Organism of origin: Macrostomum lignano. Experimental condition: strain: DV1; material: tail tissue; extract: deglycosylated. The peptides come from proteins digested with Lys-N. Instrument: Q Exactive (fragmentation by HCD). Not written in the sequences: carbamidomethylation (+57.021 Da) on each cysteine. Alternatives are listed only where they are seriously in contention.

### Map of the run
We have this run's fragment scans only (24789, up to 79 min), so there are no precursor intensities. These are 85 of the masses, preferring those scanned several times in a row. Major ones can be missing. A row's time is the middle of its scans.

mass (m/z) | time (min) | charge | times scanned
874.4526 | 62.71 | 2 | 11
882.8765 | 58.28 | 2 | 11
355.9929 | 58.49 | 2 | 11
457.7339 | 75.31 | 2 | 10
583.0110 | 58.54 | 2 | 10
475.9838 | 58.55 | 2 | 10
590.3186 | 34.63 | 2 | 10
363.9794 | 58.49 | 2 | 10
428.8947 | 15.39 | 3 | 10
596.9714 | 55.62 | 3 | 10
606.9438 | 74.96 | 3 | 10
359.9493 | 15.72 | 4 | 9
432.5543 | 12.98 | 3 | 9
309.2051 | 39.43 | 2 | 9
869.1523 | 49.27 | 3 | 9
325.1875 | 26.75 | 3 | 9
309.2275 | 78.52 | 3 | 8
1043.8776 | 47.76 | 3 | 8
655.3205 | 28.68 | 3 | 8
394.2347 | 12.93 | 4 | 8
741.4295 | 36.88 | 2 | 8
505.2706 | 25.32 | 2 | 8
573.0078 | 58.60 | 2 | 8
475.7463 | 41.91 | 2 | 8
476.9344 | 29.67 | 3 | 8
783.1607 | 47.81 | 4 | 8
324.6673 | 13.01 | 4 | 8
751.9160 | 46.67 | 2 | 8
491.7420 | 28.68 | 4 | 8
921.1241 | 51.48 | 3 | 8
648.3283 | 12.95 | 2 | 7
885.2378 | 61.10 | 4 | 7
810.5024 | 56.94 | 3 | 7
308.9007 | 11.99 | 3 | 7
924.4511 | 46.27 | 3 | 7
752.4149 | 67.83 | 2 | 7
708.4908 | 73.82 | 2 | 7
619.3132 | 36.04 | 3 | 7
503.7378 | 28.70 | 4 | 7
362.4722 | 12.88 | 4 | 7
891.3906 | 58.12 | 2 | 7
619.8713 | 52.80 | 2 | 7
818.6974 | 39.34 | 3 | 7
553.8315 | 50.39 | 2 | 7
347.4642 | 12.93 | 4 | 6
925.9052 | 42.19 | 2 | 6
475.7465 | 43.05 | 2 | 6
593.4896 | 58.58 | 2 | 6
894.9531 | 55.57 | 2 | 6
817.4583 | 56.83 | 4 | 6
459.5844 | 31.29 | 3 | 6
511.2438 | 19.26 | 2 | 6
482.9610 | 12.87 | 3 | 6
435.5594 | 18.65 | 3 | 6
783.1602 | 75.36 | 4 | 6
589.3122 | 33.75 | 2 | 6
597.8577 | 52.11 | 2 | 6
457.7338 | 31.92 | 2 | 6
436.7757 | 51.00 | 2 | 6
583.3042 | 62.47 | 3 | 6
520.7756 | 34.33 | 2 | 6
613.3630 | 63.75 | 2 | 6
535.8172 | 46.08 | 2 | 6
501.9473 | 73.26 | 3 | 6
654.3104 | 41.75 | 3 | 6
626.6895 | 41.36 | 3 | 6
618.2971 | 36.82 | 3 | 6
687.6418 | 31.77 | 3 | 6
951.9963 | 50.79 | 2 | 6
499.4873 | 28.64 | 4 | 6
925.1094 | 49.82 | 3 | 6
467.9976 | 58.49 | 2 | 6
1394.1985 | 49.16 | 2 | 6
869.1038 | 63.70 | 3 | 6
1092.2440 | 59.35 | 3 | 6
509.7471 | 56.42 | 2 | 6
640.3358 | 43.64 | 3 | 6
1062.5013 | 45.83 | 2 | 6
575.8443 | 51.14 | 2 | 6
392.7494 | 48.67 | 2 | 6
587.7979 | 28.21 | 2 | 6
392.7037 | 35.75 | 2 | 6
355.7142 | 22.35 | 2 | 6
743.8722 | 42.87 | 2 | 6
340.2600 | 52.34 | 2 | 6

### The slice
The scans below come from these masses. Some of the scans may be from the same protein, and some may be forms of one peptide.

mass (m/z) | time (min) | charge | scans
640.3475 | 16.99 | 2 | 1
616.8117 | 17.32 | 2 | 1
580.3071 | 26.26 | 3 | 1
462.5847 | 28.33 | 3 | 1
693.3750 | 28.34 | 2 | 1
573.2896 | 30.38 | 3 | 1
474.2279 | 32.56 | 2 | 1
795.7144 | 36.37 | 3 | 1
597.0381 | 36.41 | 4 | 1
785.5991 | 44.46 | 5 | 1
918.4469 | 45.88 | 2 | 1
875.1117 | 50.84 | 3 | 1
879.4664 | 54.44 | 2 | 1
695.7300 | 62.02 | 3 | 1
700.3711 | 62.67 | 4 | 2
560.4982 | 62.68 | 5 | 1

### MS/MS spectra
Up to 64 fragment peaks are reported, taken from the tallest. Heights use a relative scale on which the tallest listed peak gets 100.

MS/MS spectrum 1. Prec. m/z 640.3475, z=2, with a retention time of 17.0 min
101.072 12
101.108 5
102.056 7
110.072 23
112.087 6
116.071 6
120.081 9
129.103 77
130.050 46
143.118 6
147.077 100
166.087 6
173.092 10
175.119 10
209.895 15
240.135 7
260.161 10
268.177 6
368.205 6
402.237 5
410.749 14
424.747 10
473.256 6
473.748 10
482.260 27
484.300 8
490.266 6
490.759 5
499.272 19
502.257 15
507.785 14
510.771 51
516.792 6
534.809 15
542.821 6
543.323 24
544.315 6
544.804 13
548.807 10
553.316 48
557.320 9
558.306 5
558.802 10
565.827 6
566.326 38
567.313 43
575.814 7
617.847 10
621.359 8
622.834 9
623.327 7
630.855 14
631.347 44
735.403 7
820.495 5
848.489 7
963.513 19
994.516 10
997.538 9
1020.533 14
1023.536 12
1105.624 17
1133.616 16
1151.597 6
ID: KQARHNLDGLQ (very high, 99%)
Interpreted peaks:
ion	m/z
imm(Q)	101.072
a1	101.108
imm(H)	110.072
imm(R-NH3)	112.087
y1-NH3	130.050
y1	147.077
b2-NH3	240.135
y2	260.161
b6++	368.205
b7++	424.747
b8-H2O++	473.256
b8-NH3++	473.748
b8++	482.260
b4	484.300
b9-NH3++	502.257
b9++	510.771
b10-H2O++	558.306
b10-NH3++	558.802
b10++	567.313
b5	621.359
precursor-H2O++	631.347
b6	735.403
a7	820.495
b7	848.489
b8	963.513
b9	1020.533
y9	1023.536
a10	1105.624
b10	1133.616
y10	1151.597

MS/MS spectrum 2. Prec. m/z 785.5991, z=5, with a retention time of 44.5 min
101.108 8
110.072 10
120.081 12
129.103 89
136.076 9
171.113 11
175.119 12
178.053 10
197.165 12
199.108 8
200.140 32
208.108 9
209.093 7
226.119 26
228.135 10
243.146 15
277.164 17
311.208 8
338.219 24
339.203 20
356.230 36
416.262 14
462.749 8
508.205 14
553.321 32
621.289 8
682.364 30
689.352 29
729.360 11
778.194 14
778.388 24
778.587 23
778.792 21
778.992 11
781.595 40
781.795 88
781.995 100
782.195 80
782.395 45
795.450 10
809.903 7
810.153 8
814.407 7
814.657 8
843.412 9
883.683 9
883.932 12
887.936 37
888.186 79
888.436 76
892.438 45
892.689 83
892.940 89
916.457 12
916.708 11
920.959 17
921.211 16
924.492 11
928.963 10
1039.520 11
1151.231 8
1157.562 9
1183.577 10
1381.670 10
ID: KNLPTDTVNECLTVRDGRRSIDNVEDEIEHQLR selected as M+2 (high, 90%)
Interpreted peaks:
ion	m/z
a1	101.108
imm(H)	110.072
y1	175.119
b2-NH3	226.119
b2	243.146
y4++	277.164
b3-H2O	338.219
b3-NH3	339.203
b3	356.230
y3	416.262
y7++	462.749
y4	553.321
y5	682.364
y17+++	689.352
precursor-H2O^5	781.595
precursor-NH3^5	781.795
precursor-NH3^5 isotope	781.995
precursor-NH3^5 2nd isotope	782.195
precursor-NH3^5 3rd isotope	782.395
y6	795.450
y7	924.492
b16++	928.963
y8	1039.520
y11	1381.670

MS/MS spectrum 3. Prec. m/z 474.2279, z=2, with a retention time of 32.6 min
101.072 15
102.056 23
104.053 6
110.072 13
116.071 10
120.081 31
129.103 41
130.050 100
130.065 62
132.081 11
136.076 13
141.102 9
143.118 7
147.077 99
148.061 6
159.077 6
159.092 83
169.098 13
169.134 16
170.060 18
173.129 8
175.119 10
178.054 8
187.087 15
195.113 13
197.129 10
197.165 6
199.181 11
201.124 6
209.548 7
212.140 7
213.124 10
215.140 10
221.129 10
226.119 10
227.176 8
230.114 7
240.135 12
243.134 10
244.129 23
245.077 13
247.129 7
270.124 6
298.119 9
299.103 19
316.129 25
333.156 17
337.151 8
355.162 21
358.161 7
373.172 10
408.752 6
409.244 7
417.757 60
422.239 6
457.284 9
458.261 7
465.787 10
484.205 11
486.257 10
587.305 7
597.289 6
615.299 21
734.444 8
ID: KDELEWQ (very high, 99%)
Interpreted peaks:
ion	m/z
imm(Q)	101.072
imm(E)	102.056
y1-NH3	130.050
y1	147.077
imm(W)	159.092
b2-H2O	226.119
b2	244.129
y2-NH3	316.129
y2	333.156
b3-H2O	355.162
int(DEL)	358.161
b3	373.172
a4	458.261
b4	486.257
a5	587.305
b5-H2O	597.289
b5	615.299

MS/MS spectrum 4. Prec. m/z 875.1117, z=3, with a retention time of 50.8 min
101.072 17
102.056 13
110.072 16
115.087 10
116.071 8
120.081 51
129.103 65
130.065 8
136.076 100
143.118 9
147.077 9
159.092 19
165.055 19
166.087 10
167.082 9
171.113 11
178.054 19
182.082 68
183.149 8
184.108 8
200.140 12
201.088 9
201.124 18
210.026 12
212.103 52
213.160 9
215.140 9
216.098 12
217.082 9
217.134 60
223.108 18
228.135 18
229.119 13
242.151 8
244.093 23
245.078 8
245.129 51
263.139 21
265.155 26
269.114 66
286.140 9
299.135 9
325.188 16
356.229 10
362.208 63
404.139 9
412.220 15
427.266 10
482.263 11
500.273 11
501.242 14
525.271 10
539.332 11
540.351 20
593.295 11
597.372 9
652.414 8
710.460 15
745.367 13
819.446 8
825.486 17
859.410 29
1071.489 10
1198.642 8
ID: KNIALGIDIDQYNLNEQSPNISY selected as M+1 (high, 90%)
Interpreted peaks:
ion	m/z
imm(Q)	101.072
imm(E)	102.056
imm(Y)	136.076
y1	182.082
int(ALG)	242.151
y2	269.114
int(GID)	286.140
int(SPN)	299.135
int(PNI)	325.188
b3	356.229
int(SPNI)	412.220
b4	427.266
b5	540.351
y5	593.295
b6	597.372
b7	710.460
b8	825.486

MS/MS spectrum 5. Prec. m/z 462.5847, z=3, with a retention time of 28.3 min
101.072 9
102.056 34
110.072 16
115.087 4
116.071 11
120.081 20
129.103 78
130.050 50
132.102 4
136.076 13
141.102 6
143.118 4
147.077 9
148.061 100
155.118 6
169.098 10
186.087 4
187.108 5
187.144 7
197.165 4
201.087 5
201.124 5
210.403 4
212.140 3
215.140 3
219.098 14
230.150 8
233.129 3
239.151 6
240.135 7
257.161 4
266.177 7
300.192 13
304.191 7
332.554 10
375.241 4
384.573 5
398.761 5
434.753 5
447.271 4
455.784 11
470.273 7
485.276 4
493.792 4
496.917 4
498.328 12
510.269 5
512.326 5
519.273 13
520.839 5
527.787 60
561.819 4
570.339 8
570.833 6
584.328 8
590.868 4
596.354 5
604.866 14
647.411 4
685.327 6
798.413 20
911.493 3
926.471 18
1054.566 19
ID: KQLDRINADLAE (very high, 99%)
Interpreted peaks:
ion	m/z
imm(Q)	101.072
imm(E)	102.056
y1-H2O	130.050
y1	148.061
y2-H2O	201.087
y2	219.098
b2-H2O	239.151
b2-NH3	240.135
b2	257.161
b7++	434.753
b8++	470.273
b4	485.276
b9-NH3++	519.273
b9++	527.787
b10++	584.328
b9	1054.566

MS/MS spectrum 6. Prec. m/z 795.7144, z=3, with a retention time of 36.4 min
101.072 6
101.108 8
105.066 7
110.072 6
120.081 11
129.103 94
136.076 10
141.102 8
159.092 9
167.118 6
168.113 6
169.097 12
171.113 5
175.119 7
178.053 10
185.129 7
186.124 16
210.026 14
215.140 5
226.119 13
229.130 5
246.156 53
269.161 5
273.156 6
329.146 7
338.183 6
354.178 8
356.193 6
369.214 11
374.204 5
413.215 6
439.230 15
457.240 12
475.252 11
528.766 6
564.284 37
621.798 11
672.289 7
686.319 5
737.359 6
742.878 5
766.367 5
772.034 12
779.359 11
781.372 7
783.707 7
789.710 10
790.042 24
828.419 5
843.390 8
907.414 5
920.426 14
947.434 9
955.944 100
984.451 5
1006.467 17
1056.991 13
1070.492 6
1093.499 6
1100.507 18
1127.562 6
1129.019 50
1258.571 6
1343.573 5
ID: KGSTTPQQWEDFSRYNVDRA (very high, 99%)
Interpreted peaks:
ion	m/z
imm(Q)	101.072
a1	101.108
imm(F)	120.081
imm(Y)	136.076
imm(W)	159.092
b2-H2O	168.113
b2-NH3	169.097
b2	186.124
int(PQ)	226.119
y2-NH3	229.130
y2	246.156
b3	273.156
int(NVD)	329.146
int(PQQ)	354.178
b4-H2O	356.193
b4	374.204
b5-H2O	457.240
b5	475.252
y9++	564.284
y10++	621.798
y11++	686.319
y6	737.359
y12++	779.359
precursor-H2O+++	789.710
precursor-NH3+++	790.042
b8	828.419
y13++	843.390
y14++	907.414
y15-NH3++	947.434
y15++	955.944
y16++	1006.467
y17++	1056.991
b18++	1070.492
y18++	1100.507
y9	1127.562
y19++	1129.019
b11	1258.571

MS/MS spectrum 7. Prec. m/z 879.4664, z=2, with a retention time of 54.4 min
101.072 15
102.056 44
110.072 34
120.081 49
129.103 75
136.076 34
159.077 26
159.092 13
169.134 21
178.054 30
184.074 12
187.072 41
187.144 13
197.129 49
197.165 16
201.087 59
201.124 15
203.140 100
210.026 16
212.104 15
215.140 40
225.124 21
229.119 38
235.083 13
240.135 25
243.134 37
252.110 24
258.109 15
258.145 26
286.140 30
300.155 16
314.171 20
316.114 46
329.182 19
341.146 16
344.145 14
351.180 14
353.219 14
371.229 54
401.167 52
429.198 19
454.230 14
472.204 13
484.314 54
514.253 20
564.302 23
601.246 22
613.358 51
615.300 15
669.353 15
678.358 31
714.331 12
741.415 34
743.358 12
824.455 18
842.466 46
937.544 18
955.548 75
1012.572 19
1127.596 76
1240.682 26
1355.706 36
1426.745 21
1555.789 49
ID: KEILEQTLGDLDAEIA (very high, 99%)
Interpreted peaks:
ion	m/z
imm(Q)	101.072
imm(E)	102.056
int(DA-CO)	159.077
int(DA)	187.072
int(TL-CO)	187.144
int(TL-H2O)	197.129
int(AE)	201.087
int(DL-CO)	201.124
y2	203.140
int(TL)	215.140
int(EI-H2O)	225.124
int(DL)	229.119
b2-H2O	240.135
int(EI)	243.134
int(EQ)	258.109
b2	258.145
int(LGD)	286.140
int(LDA)	300.155
y3-H2O	314.171
int(DAE)	316.114
int(DLD)	344.145
b3-H2O	353.219
b3	371.229
int(GDLD)	401.167
int(LDAE)	429.198
b4	484.314
b10++	564.302
b5	613.358
b12-H2O++	669.353
b12++	678.358
b6	741.415
b7-H2O	824.455
b7	842.466
b8-H2O	937.544
b8	955.548
b9	1012.572
b10	1127.596
b11	1240.682
b12	1355.706
b13	1426.745
b14	1555.789

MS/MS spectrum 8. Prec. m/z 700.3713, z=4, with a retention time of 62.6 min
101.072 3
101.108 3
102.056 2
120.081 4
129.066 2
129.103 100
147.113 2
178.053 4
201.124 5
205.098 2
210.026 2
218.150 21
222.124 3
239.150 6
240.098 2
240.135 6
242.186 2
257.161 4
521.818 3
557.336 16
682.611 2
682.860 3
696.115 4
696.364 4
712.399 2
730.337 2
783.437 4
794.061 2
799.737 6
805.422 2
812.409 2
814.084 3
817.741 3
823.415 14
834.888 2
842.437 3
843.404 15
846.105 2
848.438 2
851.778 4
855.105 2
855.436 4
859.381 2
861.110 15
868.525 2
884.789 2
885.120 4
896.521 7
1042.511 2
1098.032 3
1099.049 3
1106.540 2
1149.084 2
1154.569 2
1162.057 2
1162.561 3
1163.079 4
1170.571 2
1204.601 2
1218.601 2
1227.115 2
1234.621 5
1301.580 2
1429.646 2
ID: KQQTEDEIAELERDIRALEEAIKA (high, 90%)
Interpreted peaks:
ion	m/z
imm(Q)	101.072
a1	101.108
imm(E)	102.056
y2-NH3	201.124
y2	218.150
b2-H2O	239.150
b2-NH3	240.135
b2	257.161
y10++	557.336
precursor-NH3++++	696.115
precursor-NH3++++ isotope	696.364
b6	730.337
b20+++	799.737
y21+++	805.422
b21+++	823.415
b14-NH3++	834.888
b14++	843.404
b7	859.381
b22+++	861.110
b21++	1234.621

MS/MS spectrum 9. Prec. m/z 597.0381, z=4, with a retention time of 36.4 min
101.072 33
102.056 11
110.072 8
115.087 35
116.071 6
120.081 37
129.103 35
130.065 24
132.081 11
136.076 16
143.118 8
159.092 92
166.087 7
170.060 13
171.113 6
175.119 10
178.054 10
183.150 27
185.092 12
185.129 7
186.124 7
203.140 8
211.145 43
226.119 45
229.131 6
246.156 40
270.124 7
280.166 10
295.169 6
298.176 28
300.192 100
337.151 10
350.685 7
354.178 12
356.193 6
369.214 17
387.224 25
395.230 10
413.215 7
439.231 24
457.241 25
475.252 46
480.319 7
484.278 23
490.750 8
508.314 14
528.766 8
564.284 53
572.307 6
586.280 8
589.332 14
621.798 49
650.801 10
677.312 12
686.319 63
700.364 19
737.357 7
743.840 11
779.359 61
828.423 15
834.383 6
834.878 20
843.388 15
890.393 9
Same neutral mass as scan 6, in a different charge state and at about the same time. The peaks in common include that scan's b8, y2, y6, y9++, y10++, y11++, y12++ and y13++.
ID: KGSTTPQQWEDFSRYNVDRA (very high, 99%)
Interpreted peaks:
ion	m/z
imm(Q)	101.072
imm(E)	102.056
imm(F)	120.081
imm(Y)	136.076
imm(W)	159.092
b2	186.124
int(PQ)	226.119
y2-NH3	229.131
y2	246.156
b7++	350.685
int(PQQ)	354.178
b4-H2O	356.193
b5-H2O	457.241
b5	475.252
y8++	490.750
y9++	564.284
b6	572.307
y10++	621.798
y11-H2O++	677.312
y11++	686.319
b7	700.364
y6	737.357
y12++	779.359
b8	828.423
y13-H2O++	834.383
y13-NH3++	834.878
y13++	843.388

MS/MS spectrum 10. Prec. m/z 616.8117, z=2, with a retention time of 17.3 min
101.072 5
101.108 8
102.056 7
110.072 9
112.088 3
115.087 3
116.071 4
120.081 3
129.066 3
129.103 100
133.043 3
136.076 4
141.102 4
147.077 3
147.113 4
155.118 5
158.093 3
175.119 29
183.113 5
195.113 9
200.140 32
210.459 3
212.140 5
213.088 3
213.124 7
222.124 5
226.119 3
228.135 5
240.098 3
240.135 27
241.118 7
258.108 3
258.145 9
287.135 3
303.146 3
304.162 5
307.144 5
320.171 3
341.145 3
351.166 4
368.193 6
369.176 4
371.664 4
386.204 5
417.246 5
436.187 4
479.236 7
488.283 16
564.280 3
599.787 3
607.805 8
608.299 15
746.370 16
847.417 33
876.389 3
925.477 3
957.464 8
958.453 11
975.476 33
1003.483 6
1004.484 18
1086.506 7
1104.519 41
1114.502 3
ID: KEQTEEALER (very high, 99%)
Interpreted peaks:
ion	m/z
imm(Q)	101.072
a1	101.108
imm(E)	102.056
imm(R-NH3)	112.088
y1-NH3	158.093
y1	175.119
int(EQ-H2O)	240.098
b2-H2O	240.135
b2-NH3	241.118
int(EQ)	258.108
b2	258.145
y2-NH3	287.135
y2	304.162
b3-H2O	368.193
b3-NH3	369.176
b3	386.204
y3	417.246
y8-H2O++	479.236
y4	488.283
precursor-H2O++	607.805
precursor-NH3++	608.299
y6	746.370
y7	847.417
y8-H2O	957.464
y8-NH3	958.453
y8	975.476
y9-H2O	1086.506
y9	1104.519

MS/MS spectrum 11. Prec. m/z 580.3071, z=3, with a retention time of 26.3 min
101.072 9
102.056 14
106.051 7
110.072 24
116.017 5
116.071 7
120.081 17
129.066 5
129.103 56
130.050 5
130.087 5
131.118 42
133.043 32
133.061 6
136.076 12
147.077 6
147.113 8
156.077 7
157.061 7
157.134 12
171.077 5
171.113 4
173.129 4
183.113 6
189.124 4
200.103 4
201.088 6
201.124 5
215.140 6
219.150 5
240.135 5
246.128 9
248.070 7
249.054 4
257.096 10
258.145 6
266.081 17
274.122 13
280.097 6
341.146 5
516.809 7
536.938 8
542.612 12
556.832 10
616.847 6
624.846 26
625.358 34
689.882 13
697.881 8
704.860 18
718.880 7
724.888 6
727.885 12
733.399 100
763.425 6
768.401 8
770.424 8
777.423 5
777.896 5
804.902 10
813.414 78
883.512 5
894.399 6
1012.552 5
ID: unknown

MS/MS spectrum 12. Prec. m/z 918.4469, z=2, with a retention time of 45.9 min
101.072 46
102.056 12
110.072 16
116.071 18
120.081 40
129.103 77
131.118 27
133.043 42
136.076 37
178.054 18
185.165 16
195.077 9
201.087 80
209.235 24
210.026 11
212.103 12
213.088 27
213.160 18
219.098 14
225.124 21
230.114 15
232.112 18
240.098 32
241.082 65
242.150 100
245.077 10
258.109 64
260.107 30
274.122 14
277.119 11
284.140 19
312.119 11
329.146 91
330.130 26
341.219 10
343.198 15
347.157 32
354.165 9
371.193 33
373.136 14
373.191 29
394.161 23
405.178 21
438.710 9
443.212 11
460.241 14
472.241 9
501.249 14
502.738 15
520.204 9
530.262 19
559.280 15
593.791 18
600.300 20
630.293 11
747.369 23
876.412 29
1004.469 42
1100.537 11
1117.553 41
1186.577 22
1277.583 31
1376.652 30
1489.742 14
ID: KVDEQFEQLCVLQEA (very high, 99%)
Interpreted peaks:
ion	m/z
imm(Q)	101.072
imm(E)	102.056
imm(F)	120.081
imm(C(cam))	133.043
y2-H2O	201.087
y2	219.098
y3-H2O	329.146
y3-NH3	330.130
int(VLQ)	341.219
b3	343.198
y3	347.157
int(EQL)	371.193
int(DEQ)	373.136
int(LCV)	373.191
int(EQF)	405.178
b7++	438.710
y4-NH3	443.212
y4	460.241
b4	472.241
int(QLCV)	501.249
b8++	502.738
int(DEQF)	520.204
b9++	559.280
b5	600.300
b10-H2O++	630.293
b6	747.369
b7	876.412
b8	1004.469
b9-NH3	1100.537
b9	1117.553
b10	1277.583
b11	1376.652
b12	1489.742

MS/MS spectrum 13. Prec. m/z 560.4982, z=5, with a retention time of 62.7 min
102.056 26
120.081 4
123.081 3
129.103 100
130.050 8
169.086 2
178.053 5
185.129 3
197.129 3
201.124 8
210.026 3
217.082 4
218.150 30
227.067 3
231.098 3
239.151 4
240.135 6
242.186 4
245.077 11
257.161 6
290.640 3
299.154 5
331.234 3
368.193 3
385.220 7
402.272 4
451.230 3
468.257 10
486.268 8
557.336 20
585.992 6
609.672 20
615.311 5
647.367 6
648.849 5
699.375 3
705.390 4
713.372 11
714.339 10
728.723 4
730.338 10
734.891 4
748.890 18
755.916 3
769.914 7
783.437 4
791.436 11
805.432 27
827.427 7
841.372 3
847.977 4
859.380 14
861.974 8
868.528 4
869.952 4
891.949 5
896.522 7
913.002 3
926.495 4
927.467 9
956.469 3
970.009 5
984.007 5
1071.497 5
The same neutral mass as scan 8, in a different charge state and at about the same time. Shared peaks include that scan's b2, b6, b7, y2 and y10++.
ID: KQQTEDEIAELERDIRALEEAIKA (very high, 99%)
Interpreted peaks:
ion	m/z
imm(E)	102.056
y2-NH3	201.124
y2	218.150
b2-H2O	239.151
b2-NH3	240.135
b2	257.161
b5-H2O++	299.154
y3	331.234
b3-NH3	368.193
b3	385.220
y4	402.272
b4-H2O	468.257
b4	486.268
y10++	557.336
y15+++	585.992
y16+++	609.672
b5	615.311
y17+++	647.367
y19+++	728.723
b6	730.338
b7-H2O	841.372
b7	859.380

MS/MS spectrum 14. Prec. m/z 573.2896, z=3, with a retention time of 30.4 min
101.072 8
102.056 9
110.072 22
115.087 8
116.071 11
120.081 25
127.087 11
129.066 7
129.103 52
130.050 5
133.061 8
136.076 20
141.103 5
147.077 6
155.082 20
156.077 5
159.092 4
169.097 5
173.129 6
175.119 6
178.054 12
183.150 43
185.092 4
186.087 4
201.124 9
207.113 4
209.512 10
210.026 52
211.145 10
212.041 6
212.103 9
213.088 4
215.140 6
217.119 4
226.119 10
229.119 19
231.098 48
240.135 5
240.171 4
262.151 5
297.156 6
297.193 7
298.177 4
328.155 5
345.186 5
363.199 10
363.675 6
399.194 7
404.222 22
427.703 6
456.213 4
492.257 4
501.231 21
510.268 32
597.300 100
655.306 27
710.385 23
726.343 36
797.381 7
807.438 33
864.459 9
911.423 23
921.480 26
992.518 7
ID: KEGADPGAAGGPISFTRS (very high, 99%)
Interpreted peaks:
ion	m/z
int(GA-CO)	101.072
imm(E)	102.056
imm(F)	120.081
int(PG-CO)	127.087
int(GA)	129.066
int(PG)	155.082
int(IS-CO)	173.129
int(PI-CO)	183.150
b4-NH3++	185.092
int(AGG)	186.087
int(IS)	201.124
int(PI)	211.145
int(GGP)	212.103
int(DP)	213.088
int(PGA)	226.119
b2-H2O	240.135
y2	262.151
b3-H2O	297.156
int(PIS)	298.177
b7++	328.155
y3-H2O	345.186
y3	363.199
b8++	363.675
b9++	399.194
y7++	404.222
b10++	427.703
b11++	456.213
y4-H2O	492.257
b5	501.231
y4	510.268
y5	597.300
b7	655.306
y6	710.385
b8	726.343
b9	797.381
y7	807.438
y8	864.459
b11	911.423
y9	921.480
y10	992.518

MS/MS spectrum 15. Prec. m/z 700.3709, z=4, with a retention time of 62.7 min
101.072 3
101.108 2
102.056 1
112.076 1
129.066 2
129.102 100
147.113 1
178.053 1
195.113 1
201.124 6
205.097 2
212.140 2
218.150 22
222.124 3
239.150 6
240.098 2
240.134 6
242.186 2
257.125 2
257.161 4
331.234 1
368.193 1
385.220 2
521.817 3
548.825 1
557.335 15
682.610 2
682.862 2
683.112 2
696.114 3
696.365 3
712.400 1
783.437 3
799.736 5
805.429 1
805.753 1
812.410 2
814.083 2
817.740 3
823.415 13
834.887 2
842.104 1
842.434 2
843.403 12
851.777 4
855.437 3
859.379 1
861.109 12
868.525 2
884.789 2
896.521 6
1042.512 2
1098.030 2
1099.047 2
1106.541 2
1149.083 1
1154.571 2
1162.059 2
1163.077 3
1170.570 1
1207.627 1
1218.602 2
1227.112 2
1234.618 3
Same neutral mass as scan 13, in a different charge state and at about the same time. The peaks in common include scan 13's b2, b3, b7, y2, y3 and y10++.
ID: KQQTEDEIAELERDIRALEEAIKA (high, 90%)
Interpreted peaks:
ion	m/z
imm(Q)	101.072
a1	101.108
imm(E)	102.056
y2-NH3	201.124
y2	218.150
b2-H2O	239.150
b2-NH3	240.134
b2	257.161
y3	331.234
b3-NH3	368.193
b3	385.220
y10-NH3++	548.825
y10++	557.335
precursor-NH3++++	696.114
precursor-NH3++++ isotope	696.365
b20+++	799.736
b21+++	823.415
b14-NH3++	834.887
b14++	843.403
b7	859.379
b22+++	861.109
y21++	1207.627
b21++	1234.618

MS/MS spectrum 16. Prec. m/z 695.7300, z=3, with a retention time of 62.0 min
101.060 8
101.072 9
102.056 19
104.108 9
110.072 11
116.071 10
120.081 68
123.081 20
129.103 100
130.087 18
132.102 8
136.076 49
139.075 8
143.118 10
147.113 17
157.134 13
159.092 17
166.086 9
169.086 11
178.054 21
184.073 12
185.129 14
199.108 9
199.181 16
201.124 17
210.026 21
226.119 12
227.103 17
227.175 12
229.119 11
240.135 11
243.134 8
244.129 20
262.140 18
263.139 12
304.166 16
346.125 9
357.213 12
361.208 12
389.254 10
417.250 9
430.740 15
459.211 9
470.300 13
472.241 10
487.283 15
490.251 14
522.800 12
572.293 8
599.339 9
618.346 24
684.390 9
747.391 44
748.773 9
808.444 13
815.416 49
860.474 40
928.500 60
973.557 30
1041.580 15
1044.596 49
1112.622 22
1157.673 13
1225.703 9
ID: KDLLSEELIALIEKEVDK (very high, 99%)
Interpreted peaks:
ion	m/z
imm(E)	102.056
y1-H2O	129.103
y1-NH3	130.087
y1	147.113
int(IA-CO)	157.134
int(IA)	185.129
int(LL-CO)	199.181
int(LS)	201.124
b2-H2O	226.119
b2-NH3	227.103
int(LL)	227.175
int(DL)	229.119
int(EL)	243.134
b2	244.129
y2	262.140
int(SEE)	346.125
b3	357.213
y3	361.208
y7++	430.740
int(LSEE)	459.211
b4	470.300
y4-H2O	472.241
y8++	487.283
y4	490.251
y9++	522.800
y5	618.346
y6	747.391
y14++	808.444
b7	815.416
y7	860.474
b8	928.500
y8	973.557
b9	1041.580
y9	1044.596
b10	1112.622
y10	1157.673
b11	1225.703

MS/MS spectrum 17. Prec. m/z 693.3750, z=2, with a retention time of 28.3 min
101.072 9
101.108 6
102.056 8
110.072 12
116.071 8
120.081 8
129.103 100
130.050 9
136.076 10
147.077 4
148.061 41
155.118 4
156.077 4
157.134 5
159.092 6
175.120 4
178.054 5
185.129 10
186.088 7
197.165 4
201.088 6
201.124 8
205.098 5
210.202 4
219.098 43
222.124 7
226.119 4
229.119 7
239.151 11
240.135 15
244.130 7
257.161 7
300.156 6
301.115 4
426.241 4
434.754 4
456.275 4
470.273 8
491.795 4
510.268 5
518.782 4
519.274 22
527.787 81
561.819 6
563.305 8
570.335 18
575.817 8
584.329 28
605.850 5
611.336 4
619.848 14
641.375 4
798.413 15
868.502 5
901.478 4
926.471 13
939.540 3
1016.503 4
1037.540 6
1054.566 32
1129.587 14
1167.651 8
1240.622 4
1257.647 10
Same neutral mass as scan 5, in a different charge state and at about the same time. Shared peaks include that scan's b2, b7++, b8++, b9, b9++, b10++, y1 and y2.
ID: KQLDRINADLAE (very high, 99%)
Interpreted peaks:
ion	m/z
imm(Q)	101.072
a1	101.108
imm(E)	102.056
y1-H2O	130.050
y1	148.061
int(LA-CO)	157.134
int(LA)	185.129
int(NA)	186.088
y2-H2O	201.088
int(LD-CO)	201.124
y2	219.098
int(LD)	229.119
b2-H2O	239.151
b2-NH3	240.135
b2	257.161
int(ADL)	300.156
int(NAD)	301.115
b7-NH3++	426.241
b7++	434.754
b8++	470.273
b9-H2O++	518.782
b9-NH3++	519.274
b9++	527.787
b10-NH3++	575.817
b10++	584.329
b11-NH3++	611.336
b11++	619.848
b5	641.375
b7	868.502
y8	901.478
b8	939.540
y9	1016.503
b9-NH3	1037.540
b9	1054.566
y10	1129.587
b10	1167.651
y11-NH3	1240.622
y11	1257.647

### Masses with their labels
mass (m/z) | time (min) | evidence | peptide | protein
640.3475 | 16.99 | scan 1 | KQARHNLDGLQ | Tektin (A0A267F8D0)
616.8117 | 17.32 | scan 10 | KEQTEEALER | Tektin (A0A267F8D0)
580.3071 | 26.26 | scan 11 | unknown | -
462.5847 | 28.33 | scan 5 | KQLDRINADLAE | Tektin (A0A267F8D0)
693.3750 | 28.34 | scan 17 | KQLDRINADLAE | Tektin (A0A267F8D0)
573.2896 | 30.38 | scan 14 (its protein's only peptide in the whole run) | KEGADPGAAGGPISFTRS | 40S ribosomal protein S8 (A0A267DUJ5) (rests on one peptide)
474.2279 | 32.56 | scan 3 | KDELEWQ | Tektin (A0A267F8D0)
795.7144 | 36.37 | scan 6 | KGSTTPQQWEDFSRYNVDRA | Tektin (A0A267F8D0)
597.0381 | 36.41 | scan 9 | KGSTTPQQWEDFSRYNVDRA | Tektin (A0A267F8D0)
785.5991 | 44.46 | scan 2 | KNLPTDTVNECLTVRDGRRSIDNVEDEIEHQLR selected as M+2 | Tektin (A0A267F8D0)
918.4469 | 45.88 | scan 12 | KVDEQFEQLCVLQEA | Tektin (A0A267F8D0)
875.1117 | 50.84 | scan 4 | KNIALGIDIDQYNLNEQSPNISY selected as M+1 | Tektin (A0A267F8D0)
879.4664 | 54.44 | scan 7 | KEILEQTLGDLDAEIA | Tektin (A0A267F8D0)
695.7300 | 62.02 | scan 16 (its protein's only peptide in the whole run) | KDLLSEELIALIEKEVDK | MI domain-containing protein (A0A267GMY8) (rests on one peptide)
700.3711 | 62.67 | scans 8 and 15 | KQQTEDEIAELERDIRALEEAIKA | Tektin (A0A267F8D0)
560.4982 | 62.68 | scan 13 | KQQTEDEIAELERDIRALEEAIKA | Tektin (A0A267F8D0)

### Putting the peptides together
- Scans 1, 2, 3, 4, 5, 6, 7, 8, 9, 10, 12, 13, 15 and 17: 10 peptides of Tektin (BOX15_Mlig027076g1, A0A267F8D0). These scans cover residues 80-95, 101-143, 159-173, 184-206, 215-234, 281-311 and 362-384 of its 428 residues.